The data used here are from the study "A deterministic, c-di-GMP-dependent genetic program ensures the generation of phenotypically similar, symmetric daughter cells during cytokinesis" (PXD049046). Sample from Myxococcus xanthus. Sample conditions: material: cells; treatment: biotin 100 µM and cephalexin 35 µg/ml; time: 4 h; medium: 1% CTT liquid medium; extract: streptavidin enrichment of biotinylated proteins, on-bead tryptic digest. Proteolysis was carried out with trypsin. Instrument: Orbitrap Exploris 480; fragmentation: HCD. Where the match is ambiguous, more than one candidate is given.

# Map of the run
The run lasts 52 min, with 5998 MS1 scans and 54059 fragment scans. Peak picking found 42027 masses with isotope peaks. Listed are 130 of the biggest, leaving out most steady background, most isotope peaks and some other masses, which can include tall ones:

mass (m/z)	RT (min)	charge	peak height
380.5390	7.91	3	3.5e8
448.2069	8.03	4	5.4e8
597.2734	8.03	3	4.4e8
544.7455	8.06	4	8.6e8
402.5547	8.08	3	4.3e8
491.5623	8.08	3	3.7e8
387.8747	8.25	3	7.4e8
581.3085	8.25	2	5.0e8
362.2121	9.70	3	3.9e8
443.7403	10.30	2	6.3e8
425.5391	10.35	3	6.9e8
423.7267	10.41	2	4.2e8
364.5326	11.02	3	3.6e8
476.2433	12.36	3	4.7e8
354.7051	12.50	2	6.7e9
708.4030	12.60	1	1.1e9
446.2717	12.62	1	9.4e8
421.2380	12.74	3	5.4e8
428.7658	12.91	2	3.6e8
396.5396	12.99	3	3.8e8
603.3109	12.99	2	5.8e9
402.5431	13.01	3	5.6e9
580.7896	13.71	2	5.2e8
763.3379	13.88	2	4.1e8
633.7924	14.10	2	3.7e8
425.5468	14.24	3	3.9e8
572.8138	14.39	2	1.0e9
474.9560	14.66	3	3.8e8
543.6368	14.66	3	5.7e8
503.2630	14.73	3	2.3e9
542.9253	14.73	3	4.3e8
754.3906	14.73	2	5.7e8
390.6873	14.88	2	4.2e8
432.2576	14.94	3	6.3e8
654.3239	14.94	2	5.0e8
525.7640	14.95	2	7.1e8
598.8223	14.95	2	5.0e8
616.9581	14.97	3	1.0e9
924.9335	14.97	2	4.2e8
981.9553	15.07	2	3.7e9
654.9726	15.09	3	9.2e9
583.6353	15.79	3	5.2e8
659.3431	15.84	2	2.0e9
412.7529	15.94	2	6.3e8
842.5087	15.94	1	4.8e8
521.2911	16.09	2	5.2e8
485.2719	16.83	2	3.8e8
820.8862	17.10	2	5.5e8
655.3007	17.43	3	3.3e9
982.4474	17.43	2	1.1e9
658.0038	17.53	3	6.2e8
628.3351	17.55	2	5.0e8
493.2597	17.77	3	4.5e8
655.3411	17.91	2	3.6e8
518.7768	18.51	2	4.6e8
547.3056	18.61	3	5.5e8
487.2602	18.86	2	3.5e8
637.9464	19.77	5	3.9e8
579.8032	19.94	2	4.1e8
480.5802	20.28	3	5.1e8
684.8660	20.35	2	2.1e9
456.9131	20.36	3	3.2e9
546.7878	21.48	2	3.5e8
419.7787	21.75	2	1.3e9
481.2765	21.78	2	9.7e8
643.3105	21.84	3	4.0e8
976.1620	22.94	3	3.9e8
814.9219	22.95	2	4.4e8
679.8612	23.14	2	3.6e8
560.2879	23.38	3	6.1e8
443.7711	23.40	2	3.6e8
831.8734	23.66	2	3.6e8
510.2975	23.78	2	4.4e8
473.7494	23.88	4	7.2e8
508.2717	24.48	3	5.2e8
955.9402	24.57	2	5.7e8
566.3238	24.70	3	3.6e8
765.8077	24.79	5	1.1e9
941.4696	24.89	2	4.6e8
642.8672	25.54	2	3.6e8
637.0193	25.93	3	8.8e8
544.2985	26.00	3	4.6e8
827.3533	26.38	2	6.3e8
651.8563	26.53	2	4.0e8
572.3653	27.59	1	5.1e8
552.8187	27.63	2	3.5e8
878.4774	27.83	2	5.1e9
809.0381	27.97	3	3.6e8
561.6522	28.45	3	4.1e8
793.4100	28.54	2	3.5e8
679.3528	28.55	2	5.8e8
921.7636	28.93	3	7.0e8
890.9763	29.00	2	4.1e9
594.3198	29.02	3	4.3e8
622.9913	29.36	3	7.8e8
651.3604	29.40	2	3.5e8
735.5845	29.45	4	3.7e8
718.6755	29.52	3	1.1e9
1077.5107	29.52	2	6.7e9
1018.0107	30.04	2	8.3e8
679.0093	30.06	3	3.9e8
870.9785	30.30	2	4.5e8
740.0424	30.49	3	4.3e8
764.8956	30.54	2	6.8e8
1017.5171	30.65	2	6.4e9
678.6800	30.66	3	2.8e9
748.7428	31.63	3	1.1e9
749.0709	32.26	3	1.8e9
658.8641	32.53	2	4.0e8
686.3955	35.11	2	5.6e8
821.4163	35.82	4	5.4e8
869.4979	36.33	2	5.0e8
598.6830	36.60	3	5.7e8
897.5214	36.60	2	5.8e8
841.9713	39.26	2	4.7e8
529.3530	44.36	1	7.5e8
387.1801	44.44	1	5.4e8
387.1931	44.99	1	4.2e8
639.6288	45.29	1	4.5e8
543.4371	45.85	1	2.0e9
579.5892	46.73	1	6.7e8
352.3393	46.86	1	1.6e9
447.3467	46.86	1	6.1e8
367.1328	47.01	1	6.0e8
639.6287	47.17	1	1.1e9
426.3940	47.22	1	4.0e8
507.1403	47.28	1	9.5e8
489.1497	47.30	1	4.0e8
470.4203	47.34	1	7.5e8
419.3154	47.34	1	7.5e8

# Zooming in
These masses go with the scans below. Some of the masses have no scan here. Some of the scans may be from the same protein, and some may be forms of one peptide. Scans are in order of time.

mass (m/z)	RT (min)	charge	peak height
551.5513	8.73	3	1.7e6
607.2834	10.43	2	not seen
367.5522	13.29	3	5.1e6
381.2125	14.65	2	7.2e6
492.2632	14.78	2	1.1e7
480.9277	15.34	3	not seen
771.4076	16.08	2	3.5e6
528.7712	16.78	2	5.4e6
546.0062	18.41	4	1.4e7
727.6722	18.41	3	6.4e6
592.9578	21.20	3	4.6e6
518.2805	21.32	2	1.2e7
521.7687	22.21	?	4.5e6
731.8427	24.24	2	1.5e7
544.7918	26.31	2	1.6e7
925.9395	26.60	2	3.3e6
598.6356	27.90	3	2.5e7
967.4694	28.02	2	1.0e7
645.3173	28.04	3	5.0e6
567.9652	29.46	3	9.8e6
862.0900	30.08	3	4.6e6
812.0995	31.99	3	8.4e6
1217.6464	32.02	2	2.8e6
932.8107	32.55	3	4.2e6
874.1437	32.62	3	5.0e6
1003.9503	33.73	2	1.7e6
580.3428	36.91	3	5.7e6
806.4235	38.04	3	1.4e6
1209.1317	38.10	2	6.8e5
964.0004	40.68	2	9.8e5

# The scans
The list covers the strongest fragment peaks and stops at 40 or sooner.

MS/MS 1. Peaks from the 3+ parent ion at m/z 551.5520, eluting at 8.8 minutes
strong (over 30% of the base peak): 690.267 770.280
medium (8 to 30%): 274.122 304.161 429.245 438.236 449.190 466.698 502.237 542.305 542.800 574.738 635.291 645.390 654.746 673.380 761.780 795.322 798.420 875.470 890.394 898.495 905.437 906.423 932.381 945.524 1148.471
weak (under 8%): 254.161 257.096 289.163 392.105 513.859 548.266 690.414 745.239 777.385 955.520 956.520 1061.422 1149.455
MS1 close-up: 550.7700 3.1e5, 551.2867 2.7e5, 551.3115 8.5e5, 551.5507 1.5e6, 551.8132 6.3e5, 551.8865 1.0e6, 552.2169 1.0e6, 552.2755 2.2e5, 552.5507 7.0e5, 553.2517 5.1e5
Peptide: IC[Carbamidomethyl]AC[Carbamidomethyl]SEHC[Carbamidomethyl]SVC[Carbamidomethyl]GGR
Chance of being right: 0.99
Matched peaks:
289.16  y3
449.19  y4
548.27  y5
635.29  y6
795.32  y7
932.38  y8
466.70  y8++
1061.42  y9
574.74  y10++
654.75  y11++
690.27  y12++
770.28  y13++
513.86  y13+++
274.12  b2
392.11  int C[Carbamidomethyl]AC[Carbamidomethyl]

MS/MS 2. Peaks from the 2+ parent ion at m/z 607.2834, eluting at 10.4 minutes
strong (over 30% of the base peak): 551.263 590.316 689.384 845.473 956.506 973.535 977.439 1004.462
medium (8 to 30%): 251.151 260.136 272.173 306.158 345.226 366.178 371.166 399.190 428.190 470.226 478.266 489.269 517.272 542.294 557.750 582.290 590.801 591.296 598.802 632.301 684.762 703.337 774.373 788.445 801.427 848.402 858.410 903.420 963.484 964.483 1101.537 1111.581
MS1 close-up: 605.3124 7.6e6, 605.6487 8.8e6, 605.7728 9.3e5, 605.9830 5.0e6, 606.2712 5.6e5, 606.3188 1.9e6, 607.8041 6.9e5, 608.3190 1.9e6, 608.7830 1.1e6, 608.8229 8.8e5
Peptide: VHEEVADMQR
Chance of being right: 0.90
Matched peaks:
848.40  y7
977.44  y8
557.75  y9++
366.18  b3

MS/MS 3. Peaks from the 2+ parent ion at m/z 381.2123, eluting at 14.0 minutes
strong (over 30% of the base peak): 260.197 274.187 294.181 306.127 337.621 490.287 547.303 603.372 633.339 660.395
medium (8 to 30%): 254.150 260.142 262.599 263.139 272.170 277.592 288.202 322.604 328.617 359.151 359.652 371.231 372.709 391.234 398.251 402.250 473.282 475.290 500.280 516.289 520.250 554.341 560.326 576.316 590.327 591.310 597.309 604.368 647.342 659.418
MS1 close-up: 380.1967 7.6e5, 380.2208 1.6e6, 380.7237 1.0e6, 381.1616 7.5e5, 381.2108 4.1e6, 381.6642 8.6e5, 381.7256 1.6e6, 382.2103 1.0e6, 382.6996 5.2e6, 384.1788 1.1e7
Peptide: AVEAPFK
Chance of being right: 0.55
Matched peaks:
294.18  y2
391.23  y3
591.31  y5
597.31  b6-H2O

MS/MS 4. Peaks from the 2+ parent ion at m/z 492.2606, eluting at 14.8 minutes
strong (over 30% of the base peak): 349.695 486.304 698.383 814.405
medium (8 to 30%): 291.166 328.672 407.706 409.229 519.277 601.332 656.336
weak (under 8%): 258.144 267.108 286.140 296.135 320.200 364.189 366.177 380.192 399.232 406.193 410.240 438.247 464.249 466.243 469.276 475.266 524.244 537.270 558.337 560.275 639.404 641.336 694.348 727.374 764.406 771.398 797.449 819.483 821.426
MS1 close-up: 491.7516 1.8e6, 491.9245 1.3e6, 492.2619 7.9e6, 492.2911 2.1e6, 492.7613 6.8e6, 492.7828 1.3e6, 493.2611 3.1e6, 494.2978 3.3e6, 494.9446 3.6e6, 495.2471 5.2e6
Peptide: ADVPDPTLR
Chance of being right: 0.99
Matched peaks:
486.30  y4
601.33  y5
698.38  y6
349.70  y6++
797.45  y7
399.23  y7++
286.14  b3
469.28  y4-NH3
258.14  a3

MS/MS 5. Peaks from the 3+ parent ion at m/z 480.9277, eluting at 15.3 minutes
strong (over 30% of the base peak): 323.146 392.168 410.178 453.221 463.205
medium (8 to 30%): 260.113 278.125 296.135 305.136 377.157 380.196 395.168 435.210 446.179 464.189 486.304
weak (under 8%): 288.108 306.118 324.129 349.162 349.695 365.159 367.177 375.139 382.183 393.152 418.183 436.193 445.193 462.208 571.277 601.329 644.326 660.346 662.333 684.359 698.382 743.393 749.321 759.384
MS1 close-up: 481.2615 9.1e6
Against scan 4, this peptide measures about 457.25 Da heavier. Shared peaks include that scan's y4, y5, y6 and y6++. Shifted by that mass: scan 4's b3 to 743.39 (b7 here).
Peptide: LSEKADVPDPTLR
Chance of being right: 0.90
Matched peaks:
486.30  y4
601.33  y5
698.38  y6
349.70  y6++
644.33  b6
743.39  b7

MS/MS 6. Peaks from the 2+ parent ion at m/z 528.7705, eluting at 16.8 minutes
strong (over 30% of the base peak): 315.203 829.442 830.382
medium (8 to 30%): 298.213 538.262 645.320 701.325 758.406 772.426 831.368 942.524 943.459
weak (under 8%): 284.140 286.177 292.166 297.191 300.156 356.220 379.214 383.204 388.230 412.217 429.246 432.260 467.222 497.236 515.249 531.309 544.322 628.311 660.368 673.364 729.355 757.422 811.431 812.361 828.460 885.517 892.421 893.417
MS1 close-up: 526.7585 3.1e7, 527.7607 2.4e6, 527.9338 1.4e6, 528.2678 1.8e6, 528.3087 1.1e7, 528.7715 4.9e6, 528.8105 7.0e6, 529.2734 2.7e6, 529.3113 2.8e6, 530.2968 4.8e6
Peptide: ILEYAYER
Chance of being right: 0.99
Matched peaks:
467.22  y3
538.26  y4
701.33  y5
830.38  y6
943.46  y7
356.22  b3
812.36  y6-H2O
Probably mixed in: IIAIDTNPAK/2 at m/z 528.31, with b3 298.21, y3 315.20, y4 429.25, y6 645.32, y7 758.41, y8 829.44, y9 942.52

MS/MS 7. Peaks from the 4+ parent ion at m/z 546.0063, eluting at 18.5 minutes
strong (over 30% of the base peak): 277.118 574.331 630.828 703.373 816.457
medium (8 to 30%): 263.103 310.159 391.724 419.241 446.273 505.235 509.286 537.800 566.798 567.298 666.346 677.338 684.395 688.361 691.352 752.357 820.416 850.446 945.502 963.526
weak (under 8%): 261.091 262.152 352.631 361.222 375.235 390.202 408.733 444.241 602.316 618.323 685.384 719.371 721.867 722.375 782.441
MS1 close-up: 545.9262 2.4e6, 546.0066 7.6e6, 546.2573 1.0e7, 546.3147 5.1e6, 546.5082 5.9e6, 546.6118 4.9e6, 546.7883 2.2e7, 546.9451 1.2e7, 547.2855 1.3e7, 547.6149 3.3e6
Peptide: SDMESATQAGADGYIHKPFR
Chance of being right: 0.90
Matched peaks:
419.24  y3
684.40  y5
509.29  y8++
566.80  y9++
602.32  y10++
630.83  y11++
666.35  y12++
721.87  y13-NH3++
722.38  y13-NH3++ 13C
Probably mixed in: FELEQATVR/2 at m/z 546.79, with b2 277.12, y3 375.24, b3 390.20, y4 446.27, y5 574.33, y6 703.37, y7 816.46, y8 945.50

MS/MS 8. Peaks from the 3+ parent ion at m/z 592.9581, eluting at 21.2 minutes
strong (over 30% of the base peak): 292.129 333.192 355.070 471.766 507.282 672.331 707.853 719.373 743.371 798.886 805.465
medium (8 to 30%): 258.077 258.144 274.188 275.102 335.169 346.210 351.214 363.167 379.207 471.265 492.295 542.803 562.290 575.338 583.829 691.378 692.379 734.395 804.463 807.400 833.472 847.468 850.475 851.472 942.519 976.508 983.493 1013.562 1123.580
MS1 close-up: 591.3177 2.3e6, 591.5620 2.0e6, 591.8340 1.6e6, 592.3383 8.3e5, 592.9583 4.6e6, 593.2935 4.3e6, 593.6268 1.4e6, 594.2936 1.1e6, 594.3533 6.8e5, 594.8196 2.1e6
Peptide: YQAAGYFEKPFEAQK
Chance of being right: 0.99
Matched peaks:
346.21  y3
719.37  y6
847.47  y7
976.51  y8
1123.58  y9
562.29  y9++
672.33  y11++
707.85  y12++
743.37  y13++
807.40  y14++
292.13  b2
363.17  b3
258.14  y2-NH3
798.89  y14-NH3++
275.10  b2-NH3
335.17  a3

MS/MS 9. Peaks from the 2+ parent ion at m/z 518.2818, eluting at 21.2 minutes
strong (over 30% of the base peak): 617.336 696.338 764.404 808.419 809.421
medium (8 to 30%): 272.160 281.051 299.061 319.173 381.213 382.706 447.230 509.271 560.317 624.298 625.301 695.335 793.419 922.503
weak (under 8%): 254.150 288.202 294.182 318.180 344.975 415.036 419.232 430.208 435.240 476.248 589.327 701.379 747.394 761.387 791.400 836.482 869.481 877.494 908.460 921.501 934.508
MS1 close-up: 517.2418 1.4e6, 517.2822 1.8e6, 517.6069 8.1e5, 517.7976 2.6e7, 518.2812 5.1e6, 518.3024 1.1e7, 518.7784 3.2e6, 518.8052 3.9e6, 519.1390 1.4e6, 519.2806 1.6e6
Peptide: TGLFGIQGSR
Chance of being right: 0.99
Matched peaks:
319.17  y3
447.23  y4
560.32  y5
617.34  y6
764.40  y7
382.71  y7++
877.49  y8
934.51  y9
272.16  b3
419.23  b4
476.25  b5
589.33  b6
430.21  y4-NH3
254.15  b3-H2O
509.27  prec-H2O++
318.18  int GLF
Probably mixed in: ILIADGASFK/2 at m/z 517.80, with y2 294.18, y3 381.21, y6 624.30, y7 695.34, y8 808.42, y9 921.50

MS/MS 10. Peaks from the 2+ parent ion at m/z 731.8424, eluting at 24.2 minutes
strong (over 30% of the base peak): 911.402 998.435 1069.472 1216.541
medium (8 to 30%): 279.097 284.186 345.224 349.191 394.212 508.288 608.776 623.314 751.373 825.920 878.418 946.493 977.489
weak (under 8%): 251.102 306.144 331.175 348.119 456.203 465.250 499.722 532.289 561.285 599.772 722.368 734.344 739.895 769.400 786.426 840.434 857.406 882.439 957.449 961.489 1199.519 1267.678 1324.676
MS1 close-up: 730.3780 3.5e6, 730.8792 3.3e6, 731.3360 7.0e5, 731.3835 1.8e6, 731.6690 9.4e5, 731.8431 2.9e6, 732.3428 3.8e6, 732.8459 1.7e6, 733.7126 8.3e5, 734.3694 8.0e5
Peptide: FVFASC[Carbamidomethyl]QDYIGR
Chance of being right: 0.99
Matched peaks:
345.22  y3
508.29  y4
623.31  y5
751.37  y6
911.40  y7
456.20  y7++
998.44  y8
499.72  y8++
1069.47  y9
1216.54  y10
608.78  y10++
394.21  b3
465.25  b4
734.34  y6-NH3
1199.52  y10-NH3
599.77  y10-H2O++
251.10  int DY-CO
279.10  int DY
306.14  int FAS

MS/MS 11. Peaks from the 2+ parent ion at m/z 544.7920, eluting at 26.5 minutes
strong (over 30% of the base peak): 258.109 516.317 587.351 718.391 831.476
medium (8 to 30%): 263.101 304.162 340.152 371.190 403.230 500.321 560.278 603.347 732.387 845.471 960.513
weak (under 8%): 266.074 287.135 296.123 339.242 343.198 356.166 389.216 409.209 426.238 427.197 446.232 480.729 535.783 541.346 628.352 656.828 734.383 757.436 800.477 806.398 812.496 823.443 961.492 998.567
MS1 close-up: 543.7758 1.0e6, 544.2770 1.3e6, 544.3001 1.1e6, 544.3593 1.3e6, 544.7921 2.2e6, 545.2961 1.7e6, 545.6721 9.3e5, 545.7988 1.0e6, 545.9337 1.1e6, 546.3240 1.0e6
Peptide: GAELMALVER
Chance of being right: 0.99
Matched peaks:
304.16  y2
403.23  y3
516.32  y4
587.35  y5
718.39  y6
831.48  y7
960.51  y8
258.11  b3
371.19  b4
287.14  y2-NH3
343.20  a4
535.78  prec-H2O++

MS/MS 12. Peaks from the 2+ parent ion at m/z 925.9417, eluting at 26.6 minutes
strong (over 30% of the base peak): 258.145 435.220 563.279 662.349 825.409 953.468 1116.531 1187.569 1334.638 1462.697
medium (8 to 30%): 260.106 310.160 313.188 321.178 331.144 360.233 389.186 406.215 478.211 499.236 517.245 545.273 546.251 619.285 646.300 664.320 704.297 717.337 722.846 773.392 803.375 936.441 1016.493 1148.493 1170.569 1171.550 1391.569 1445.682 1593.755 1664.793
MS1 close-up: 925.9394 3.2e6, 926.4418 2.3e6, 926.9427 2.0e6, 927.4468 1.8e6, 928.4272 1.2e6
Peptide: SVAMQFAYQYVQGGSSK
Chance of being right: 0.99
Matched peaks:
321.18  y3
435.22  y5
563.28  y6
662.35  y7
825.41  y8
953.47  y9
1116.53  y10
1187.57  y11
1334.64  y12
1462.70  y13
1593.76  y14
1664.79  y15
258.15  b3
389.19  b4
517.25  b5
664.32  b6
545.27  y6-H2O
546.25  y6-NH3
936.44  y9-NH3
1445.68  y13-NH3
722.85  y13-H2O++
499.24  b5-H2O
646.30  b6-H2O
717.34  b7-H2O
260.11  int MQ
331.14  int AMQ
478.21  int AMQF

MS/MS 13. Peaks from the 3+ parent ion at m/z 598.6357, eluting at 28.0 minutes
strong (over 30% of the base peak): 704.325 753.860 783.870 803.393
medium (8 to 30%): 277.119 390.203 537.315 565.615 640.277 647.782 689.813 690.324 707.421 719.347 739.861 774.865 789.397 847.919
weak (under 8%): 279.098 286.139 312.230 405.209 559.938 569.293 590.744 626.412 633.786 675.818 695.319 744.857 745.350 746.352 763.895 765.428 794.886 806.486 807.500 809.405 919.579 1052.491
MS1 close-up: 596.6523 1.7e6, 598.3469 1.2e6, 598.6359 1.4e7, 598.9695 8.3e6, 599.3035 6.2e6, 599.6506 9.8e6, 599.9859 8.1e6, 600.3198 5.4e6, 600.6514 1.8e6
Peptide: SYHRVVSDFTGELQR
Chance of being right: 0.45
Alternatives: GKPGWSASYSAQRDRK, 0.10
More than one peptide fits the precursor and some of the fragments.
Matched peaks, taking the likeliest candidate:
1052.49  y9
689.81  b12++
746.35  b13++
763.90  y13-NH3++

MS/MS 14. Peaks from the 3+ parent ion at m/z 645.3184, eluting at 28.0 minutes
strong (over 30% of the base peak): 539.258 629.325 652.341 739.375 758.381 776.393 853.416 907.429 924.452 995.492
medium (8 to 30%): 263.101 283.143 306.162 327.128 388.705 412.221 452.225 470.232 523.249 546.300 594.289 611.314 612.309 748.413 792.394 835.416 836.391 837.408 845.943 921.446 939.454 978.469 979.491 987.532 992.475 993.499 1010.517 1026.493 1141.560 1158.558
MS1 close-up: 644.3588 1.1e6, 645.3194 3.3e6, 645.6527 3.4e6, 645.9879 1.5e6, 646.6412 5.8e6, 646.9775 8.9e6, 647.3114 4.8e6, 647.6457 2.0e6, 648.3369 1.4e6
Peptide: QGTGLTAFYAANSLSNYR
Chance of being right: 0.99
Matched peaks:
452.23  y3
539.26  y4
652.34  y5
739.38  y6
853.42  y7
924.45  y8
995.49  y9
1158.56  y10
629.33  b7
776.39  b8
939.45  b9
836.39  y7-NH3
907.43  y8-NH3
978.47  y9-NH3
327.13  b4-NH3
611.31  b7-H2O
758.38  b8-H2O
921.45  b9-H2O
992.48  b10-H2O

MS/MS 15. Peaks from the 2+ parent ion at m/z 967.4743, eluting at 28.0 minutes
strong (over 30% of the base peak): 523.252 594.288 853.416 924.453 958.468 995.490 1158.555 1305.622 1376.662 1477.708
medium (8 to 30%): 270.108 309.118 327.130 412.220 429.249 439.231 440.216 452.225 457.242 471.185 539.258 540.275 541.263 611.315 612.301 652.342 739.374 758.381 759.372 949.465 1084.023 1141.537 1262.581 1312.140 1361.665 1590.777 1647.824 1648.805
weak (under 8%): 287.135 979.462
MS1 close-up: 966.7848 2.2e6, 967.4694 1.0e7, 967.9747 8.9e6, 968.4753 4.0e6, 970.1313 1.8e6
The same neutral mass as scan 14, in a different charge state and at about the same time. The peaks in common include scan 14's y3, y4, y5, y6, y7, y8, y9 and y10.
Peptide: QGTGLTAFYAANSLSNYR
Chance of being right: 0.99
Matched peaks:
452.23  y3
539.26  y4
652.34  y5
739.37  y6
853.42  y7
924.45  y8
995.49  y9
1158.56  y10
1305.62  y11
1376.66  y12
1477.71  y13
1647.82  y15
287.14  b3
457.24  b5
1141.54  y10-NH3
270.11  b3-NH3
327.13  b4-NH3
439.23  b5-H2O
440.22  b5-NH3
540.28  b6-H2O
541.26  b6-NH3
611.32  b7-H2O
612.30  b7-NH3
758.38  b8-H2O
759.37  b8-NH3
429.25  a5
958.47  prec-H2O++

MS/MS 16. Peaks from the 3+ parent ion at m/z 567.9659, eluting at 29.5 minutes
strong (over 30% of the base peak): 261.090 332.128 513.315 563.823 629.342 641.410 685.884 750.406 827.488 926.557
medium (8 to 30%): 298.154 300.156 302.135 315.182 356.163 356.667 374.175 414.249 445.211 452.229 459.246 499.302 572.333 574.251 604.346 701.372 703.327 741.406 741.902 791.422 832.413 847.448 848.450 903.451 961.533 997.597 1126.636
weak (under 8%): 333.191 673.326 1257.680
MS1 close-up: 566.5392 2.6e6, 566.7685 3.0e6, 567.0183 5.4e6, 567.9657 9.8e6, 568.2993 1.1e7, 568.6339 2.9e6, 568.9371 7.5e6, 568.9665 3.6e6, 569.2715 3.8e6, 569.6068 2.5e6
Peptide: AMELMEAVWKPAVAR
Chance of being right: 0.99
Matched peaks:
513.32  y5
641.41  y6
827.49  y7
414.25  y7++
926.56  y8
997.60  y9
499.30  y9++
1126.64  y10
563.82  y10++
1257.68  y11
629.34  y11++
685.88  y12++
750.41  y13++
332.13  b3
445.21  b4
741.41  y13-H2O++
261.09  int ME
300.16  int EAV
315.18  int WK
356.16  int MEL-H2O
374.18  int MEL
741.90  y13-H2O++ 13C

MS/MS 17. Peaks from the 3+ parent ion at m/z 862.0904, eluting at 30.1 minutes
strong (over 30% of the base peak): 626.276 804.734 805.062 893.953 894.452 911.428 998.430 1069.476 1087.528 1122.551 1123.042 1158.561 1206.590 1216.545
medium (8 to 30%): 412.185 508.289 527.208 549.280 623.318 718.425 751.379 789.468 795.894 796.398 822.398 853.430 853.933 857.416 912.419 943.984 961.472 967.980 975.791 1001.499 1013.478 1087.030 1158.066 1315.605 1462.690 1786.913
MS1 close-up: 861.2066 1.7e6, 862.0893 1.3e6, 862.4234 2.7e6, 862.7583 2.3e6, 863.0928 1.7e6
Relative to scan 10, this peptide measures about 1121.58 Da heavier. Shared peaks include that scan's y4, y5, y6, y8, y9 and y10.
Peptide: TAPAAGDDVPVKFVFASC[Carbamidomethyl]QDYIGR
Chance of being right: 0.99
Matched peaks:
508.29  y4
623.32  y5
751.38  y6
998.43  y8
1069.48  y9
1216.55  y10
1315.61  y11
1462.69  y12
795.89  y13++
1786.91  y15
893.95  y15++
1087.03  y19++
1122.55  y20++
1158.07  y21++
1206.59  y22++
804.73  y22+++
412.19  int PAAGD
527.21  int PAAGDD
796.40  y13++ 13C
805.06  y22+++ 13C
894.45  y15++ 13C
1087.53  y19++ 13C
1158.56  y21++ 13C

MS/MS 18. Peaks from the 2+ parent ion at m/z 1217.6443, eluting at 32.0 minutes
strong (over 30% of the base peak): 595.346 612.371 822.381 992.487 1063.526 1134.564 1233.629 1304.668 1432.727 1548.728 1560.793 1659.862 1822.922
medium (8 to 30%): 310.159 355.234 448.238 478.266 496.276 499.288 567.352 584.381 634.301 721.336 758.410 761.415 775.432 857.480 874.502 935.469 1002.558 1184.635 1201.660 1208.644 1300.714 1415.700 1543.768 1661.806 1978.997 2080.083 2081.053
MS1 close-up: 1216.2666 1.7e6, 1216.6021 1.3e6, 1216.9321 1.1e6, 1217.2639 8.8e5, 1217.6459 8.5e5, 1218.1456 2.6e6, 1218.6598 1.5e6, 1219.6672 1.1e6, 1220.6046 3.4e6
Peptide: QILTGVYVQQAVAAGLTSGEATEK
Chance of being right: 0.99
Matched peaks:
448.24  y4
634.30  y6
721.34  y7
822.38  y8
935.47  y9
992.49  y10
1063.53  y11
1134.56  y12
1233.63  y13
1304.67  y14
1432.73  y15
1560.79  y16
1659.86  y17
1822.92  y18
1979.00  y20
355.23  b3
612.37  b6
775.43  b7
874.50  b8
1002.56  b9
1201.66  b11
1300.71  b12
1415.70  y15-NH3
1543.77  y16-NH3
496.28  b5-NH3
595.35  b6-NH3
758.41  b7-NH3
857.48  b8-NH3
1184.64  b11-NH3
1208.64  prec-H2O++

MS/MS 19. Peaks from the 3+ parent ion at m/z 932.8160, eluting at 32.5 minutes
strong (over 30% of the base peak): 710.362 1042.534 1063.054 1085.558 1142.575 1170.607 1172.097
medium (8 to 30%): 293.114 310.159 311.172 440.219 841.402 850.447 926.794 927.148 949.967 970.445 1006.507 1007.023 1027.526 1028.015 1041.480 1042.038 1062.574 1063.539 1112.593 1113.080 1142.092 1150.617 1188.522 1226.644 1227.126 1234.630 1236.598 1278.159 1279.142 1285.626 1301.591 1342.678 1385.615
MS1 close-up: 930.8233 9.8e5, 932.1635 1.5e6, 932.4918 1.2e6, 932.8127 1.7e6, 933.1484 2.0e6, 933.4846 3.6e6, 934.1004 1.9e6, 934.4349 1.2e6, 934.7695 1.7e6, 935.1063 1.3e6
Peptide: unknown
Seems to contain ions of: GIALGC[Carbamidomethyl]EQAGC[Carbamidomethyl]ALLGGETAEMPGFYAR/3 at m/z 933.77, with y6 710.36, y7 841.40, y8 970.45, y9 1041.48, b13 1301.59, y13 1385.62

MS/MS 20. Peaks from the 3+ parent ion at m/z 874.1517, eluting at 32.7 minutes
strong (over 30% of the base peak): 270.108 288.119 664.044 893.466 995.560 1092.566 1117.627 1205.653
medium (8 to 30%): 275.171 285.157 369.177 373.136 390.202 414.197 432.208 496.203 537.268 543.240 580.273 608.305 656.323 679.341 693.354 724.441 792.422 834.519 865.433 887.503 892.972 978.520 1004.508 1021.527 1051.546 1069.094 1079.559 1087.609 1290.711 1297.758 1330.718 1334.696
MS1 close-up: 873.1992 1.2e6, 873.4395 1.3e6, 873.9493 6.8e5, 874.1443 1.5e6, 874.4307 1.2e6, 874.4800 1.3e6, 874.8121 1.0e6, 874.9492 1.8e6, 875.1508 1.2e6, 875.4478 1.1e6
Peptide: GETVPFPGPGGVDIPITVYPRPVQK
Chance of being right: 0.90
Matched peaks:
275.17  y2
724.44  y6
887.50  y7
1297.76  y11
995.56  y19++
1069.09  y20++
1117.63  y21++
288.12  b3
270.11  b3-H2O
369.18  b4-H2O

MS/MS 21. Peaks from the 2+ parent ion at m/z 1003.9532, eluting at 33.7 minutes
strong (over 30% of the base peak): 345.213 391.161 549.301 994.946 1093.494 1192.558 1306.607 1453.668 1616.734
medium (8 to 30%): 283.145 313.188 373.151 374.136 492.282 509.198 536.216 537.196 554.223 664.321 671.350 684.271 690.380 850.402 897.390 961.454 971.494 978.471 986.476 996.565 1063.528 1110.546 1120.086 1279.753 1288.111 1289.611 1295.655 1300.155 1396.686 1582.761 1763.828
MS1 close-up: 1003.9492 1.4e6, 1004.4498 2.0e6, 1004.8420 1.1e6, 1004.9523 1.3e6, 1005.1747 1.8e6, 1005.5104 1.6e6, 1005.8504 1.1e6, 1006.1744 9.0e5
Peptide: QDFYFNVDQWDGFPTK
Chance of being right: 0.99
Matched peaks:
345.21  y3
492.28  y4
549.30  y5
664.32  y6
850.40  y7
978.47  y8
1093.49  y9
1192.56  y10
1306.61  y11
1453.67  y12
1616.73  y13
1763.83  y14
391.16  b3
554.22  b4
961.45  y8-NH3
373.15  b3-H2O
374.14  b3-NH3
536.22  b4-H2O
537.20  b4-NH3
684.27  b5-NH3
897.39  b7-NH3
994.95  prec-H2O++

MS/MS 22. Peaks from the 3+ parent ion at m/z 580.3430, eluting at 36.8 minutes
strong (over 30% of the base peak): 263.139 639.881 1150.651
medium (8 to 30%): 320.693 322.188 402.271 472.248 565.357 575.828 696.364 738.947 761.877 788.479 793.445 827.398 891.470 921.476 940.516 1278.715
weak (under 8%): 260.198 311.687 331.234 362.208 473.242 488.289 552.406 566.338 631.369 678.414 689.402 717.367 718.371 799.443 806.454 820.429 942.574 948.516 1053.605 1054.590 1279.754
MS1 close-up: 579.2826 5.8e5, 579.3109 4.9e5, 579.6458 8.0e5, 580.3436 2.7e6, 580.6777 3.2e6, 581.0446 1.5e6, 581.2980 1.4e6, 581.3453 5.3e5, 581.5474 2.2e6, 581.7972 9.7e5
Peptide: YVVVKPIFDLYAAIK
Chance of being right: 0.99
Matched peaks:
260.20  y2
331.23  y3
402.27  y4
678.41  y6
793.45  y7
940.52  y8
1053.61  y9
1150.65  y10
575.83  y10++
639.88  y11++
689.40  y12++
738.95  y13++
788.48  y14++
263.14  b2
362.21  b3
631.37  y11-NH3++
473.24  int PIFD

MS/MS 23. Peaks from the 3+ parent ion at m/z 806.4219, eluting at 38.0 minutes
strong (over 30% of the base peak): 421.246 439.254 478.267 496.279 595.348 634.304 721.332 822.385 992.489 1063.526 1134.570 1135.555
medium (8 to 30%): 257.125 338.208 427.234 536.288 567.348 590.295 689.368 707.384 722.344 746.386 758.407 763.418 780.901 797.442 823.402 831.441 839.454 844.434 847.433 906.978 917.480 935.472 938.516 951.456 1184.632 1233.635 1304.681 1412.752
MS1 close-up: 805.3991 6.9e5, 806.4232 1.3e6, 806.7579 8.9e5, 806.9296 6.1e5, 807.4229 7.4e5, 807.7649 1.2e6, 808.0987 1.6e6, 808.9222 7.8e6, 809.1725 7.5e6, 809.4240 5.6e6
Compared with scan 18, this peptide measures about 17.03 Da lighter. Shared peaks include that scan's y7, y8, y9, y10, y11, y12, y13 and y14. Shifted by that mass: scan 18's b3 to 338.21, b6 to 595.35, b7 to 758.41, b11 to 1184.63.
Peptide: [Gln->pyro-Glu]-QILTGVYVQQAVAAGLTSGEATEK
Chance of being right: 0.99
Matched peaks:
634.30  y6
721.33  y7
822.39  y8
935.47  y9
992.49  y10
1063.53  y11
1134.57  y12
1233.64  y13
1304.68  y14
780.90  y16++
338.21  b3
439.25  b4
496.28  b5
595.35  b6
758.41  b7
1184.63  b11
421.25  b4-H2O
478.27  b5-H2O
839.45  b8-H2O
567.35  a6
257.13  int QQ

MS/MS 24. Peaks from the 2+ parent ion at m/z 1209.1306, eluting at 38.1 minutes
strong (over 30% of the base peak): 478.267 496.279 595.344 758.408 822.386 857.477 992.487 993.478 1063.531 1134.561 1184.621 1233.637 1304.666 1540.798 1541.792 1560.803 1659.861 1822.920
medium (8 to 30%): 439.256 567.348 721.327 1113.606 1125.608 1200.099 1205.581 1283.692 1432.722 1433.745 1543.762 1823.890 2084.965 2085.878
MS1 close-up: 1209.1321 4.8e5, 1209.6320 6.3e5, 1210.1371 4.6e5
The same neutral mass as scan 23, in a different charge state and at about the same time. Shared peaks include scan 23's b11, y7, y8, y10, y11, y12, y13 and y14.
Peptide: [Gln->pyro-Glu]-QILTGVYVQQAVAAGLTSGEATEK
Chance of being right: 0.99
Matched peaks:
721.33  y7
822.39  y8
992.49  y10
1063.53  y11
1134.56  y12
1233.64  y13
1304.67  y14
1432.72  y15
1560.80  y16
1659.86  y17
1822.92  y18
439.26  b4
496.28  b5
595.34  b6
758.41  b7
857.48  b8
1113.61  b10
1184.62  b11
1283.69  b12
1543.76  y16-NH3
478.27  b5-H2O
567.35  a6

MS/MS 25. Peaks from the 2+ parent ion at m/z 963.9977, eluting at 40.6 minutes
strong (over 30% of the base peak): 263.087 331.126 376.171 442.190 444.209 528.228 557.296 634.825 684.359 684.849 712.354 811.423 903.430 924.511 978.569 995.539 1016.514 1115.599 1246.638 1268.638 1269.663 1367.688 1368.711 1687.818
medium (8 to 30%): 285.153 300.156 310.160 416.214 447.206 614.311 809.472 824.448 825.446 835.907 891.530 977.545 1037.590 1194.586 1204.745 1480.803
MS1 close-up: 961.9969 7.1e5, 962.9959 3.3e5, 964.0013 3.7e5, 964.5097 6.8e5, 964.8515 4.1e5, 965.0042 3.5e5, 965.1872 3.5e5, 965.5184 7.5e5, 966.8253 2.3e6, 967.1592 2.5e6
Peptide: SGGEIIGPLSEVEVLAIDE
Chance of being right: 0.99
Matched peaks:
263.09  y2
376.17  y3
447.21  y4
1016.51  y9
331.13  b4
444.21  b5
557.30  b6
614.31  b7
824.45  b9
1268.64  b13
1367.69  b14
1480.80  b15
416.21  a5
300.16  int GEI

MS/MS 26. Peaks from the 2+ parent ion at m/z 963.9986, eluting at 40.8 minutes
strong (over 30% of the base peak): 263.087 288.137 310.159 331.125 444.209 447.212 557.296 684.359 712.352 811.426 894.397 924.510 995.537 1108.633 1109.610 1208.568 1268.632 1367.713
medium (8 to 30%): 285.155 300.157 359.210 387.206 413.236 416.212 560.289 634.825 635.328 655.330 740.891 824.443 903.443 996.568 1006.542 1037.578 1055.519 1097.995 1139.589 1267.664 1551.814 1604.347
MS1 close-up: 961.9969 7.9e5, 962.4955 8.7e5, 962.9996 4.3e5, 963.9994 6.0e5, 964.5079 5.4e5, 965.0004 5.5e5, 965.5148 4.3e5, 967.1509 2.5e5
Same precursor as scan 25 and at about the same time. The peaks in common include scan 25's b4, b5, b6, b9, b13, b14, y2 and y4.
Peptide: SGGEIIGPLSEVEVLAIDE
Chance of being right: 0.99
Matched peaks:
263.09  y2
447.21  y4
560.29  y5
331.13  b4
444.21  b5
557.30  b6
824.44  b9
1139.59  b12
1268.63  b13
1367.71  b14
1551.81  b16
416.21  a5
300.16  int GEI
413.24  int GEII
655.33  int PLSEVE

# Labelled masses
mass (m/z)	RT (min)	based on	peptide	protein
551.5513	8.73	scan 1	IC[Carbamidomethyl]AC[Carbamidomethyl]SEHC[Carbamidomethyl]SVC[Carbamidomethyl]GGR	AAA+ ATPase domain-containing protein (Q1D2U3)
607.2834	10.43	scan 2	VHEEVADMQR	M3 family metallopeptidase (A0A7Y4IFP8)
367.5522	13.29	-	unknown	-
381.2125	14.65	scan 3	AVEAPFK (uncertain)	Luciferase-like monooxygenase family protein (Q1D5F6), if the peptide is right
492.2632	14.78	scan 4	ADVPDPTLR	Alkaline phosphatase (Q1DCH7)
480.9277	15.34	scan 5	LSEKADVPDPTLR	Alkaline phosphatase (Q1DCH7)
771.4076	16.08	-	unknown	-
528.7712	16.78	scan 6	ILEYAYER	Luciferase-like monooxygenase family protein (Q1D5F6)
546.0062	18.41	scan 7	SDMESATQAGADGYIHKPFR	Response regulator (Q1D0M9)
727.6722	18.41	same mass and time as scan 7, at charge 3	SDMESATQAGADGYIHKPFR	Response regulator (Q1D0M9)
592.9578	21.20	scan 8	YQAAGYFEKPFEAQK	Two-component system response regulator (A0AAE6G5T9)
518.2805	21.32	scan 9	TGLFGIQGSR	Alkaline phosphatase (Q1DCH7)
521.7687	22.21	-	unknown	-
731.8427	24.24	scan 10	FVFASC[Carbamidomethyl]QDYIGR	Alkaline phosphatase (Q1DCH7)
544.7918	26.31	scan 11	GAELMALVER	Response regulator (Q1D0M9)
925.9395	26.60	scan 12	SVAMQFAYQYVQGGSSK	AAA+ ATPase domain-containing protein (Q1D2U3)
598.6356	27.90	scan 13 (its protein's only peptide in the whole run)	SYHRVVSDFTGELQR (only a guess)	Polysaccharide deacetylase (A0AAE6G8B2), if the peptide is right (rests on one peptide)
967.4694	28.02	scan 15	QGTGLTAFYAANSLSNYR	Alkaline phosphatase (Q1DCH7)
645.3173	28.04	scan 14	QGTGLTAFYAANSLSNYR	Alkaline phosphatase (Q1DCH7)
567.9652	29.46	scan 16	AMELMEAVWKPAVAR	M3 family metallopeptidase (A0A7Y4IFP8)
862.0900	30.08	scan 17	TAPAAGDDVPVKFVFASC[Carbamidomethyl]QDYIGR	Alkaline phosphatase (Q1DCH7)
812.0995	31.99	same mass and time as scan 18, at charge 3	QILTGVYVQQAVAAGLTSGEATEK	Alkaline phosphatase (Q1DCH7)
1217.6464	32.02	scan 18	QILTGVYVQQAVAAGLTSGEATEK	Alkaline phosphatase (Q1DCH7)
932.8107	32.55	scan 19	unknown	-
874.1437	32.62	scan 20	GETVPFPGPGGVDIPITVYPRPVQK	Luciferase-like monooxygenase family protein (Q1D5F6)
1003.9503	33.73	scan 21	QDFYFNVDQWDGFPTK	Alkaline phosphatase (Q1DCH7)
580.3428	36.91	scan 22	YVVVKPIFDLYAAIK	Alkaline phosphatase (Q1DCH7)
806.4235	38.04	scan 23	[Gln->pyro-Glu]-QILTGVYVQQAVAAGLTSGEATEK	Alkaline phosphatase (Q1DCH7)
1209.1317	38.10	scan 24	[Gln->pyro-Glu]-QILTGVYVQQAVAAGLTSGEATEK	Alkaline phosphatase (Q1DCH7)
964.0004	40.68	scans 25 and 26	SGGEIIGPLSEVEVLAIDE	AAA+ ATPase domain-containing protein (Q1D2U3)

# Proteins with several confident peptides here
- Scans 1, 12, 25 and 26: 3 peptides of AAA+ ATPase domain-containing protein (MXAN_4873, Q1D2U3). These scans cover residues 36-49, 116-132 and 184-202 of its 320 residues.
- Scans 2 and 16: 2 peptides of M3 family metallopeptidase (HNV28_08790, A0A7Y4IFP8). These scans cover residues 341-365 of its 737 residues.
- Scans 4, 5, 9, 10, 14, 15, 17, 18, 21, 22, 23 and 24: 9 peptides of Alkaline phosphatase (MXAN_1389, Q1DCH7). These scans cover residues 160-183, 236-253, 419-442, 495-519 and 565-593 of its 741 residues.
- Scans 6 and 20: 2 peptides of Luciferase-like monooxygenase family protein (MXAN_3937, Q1D5F6). These scans cover residues 160-184 and 302-309 of its 366 residues. Scan 3 may belong here too.
- Scans 7 and 11: 2 peptides of Response regulator (MXAN_5656, Q1D0M9). These scans cover residues 95-124 of its 133 residues.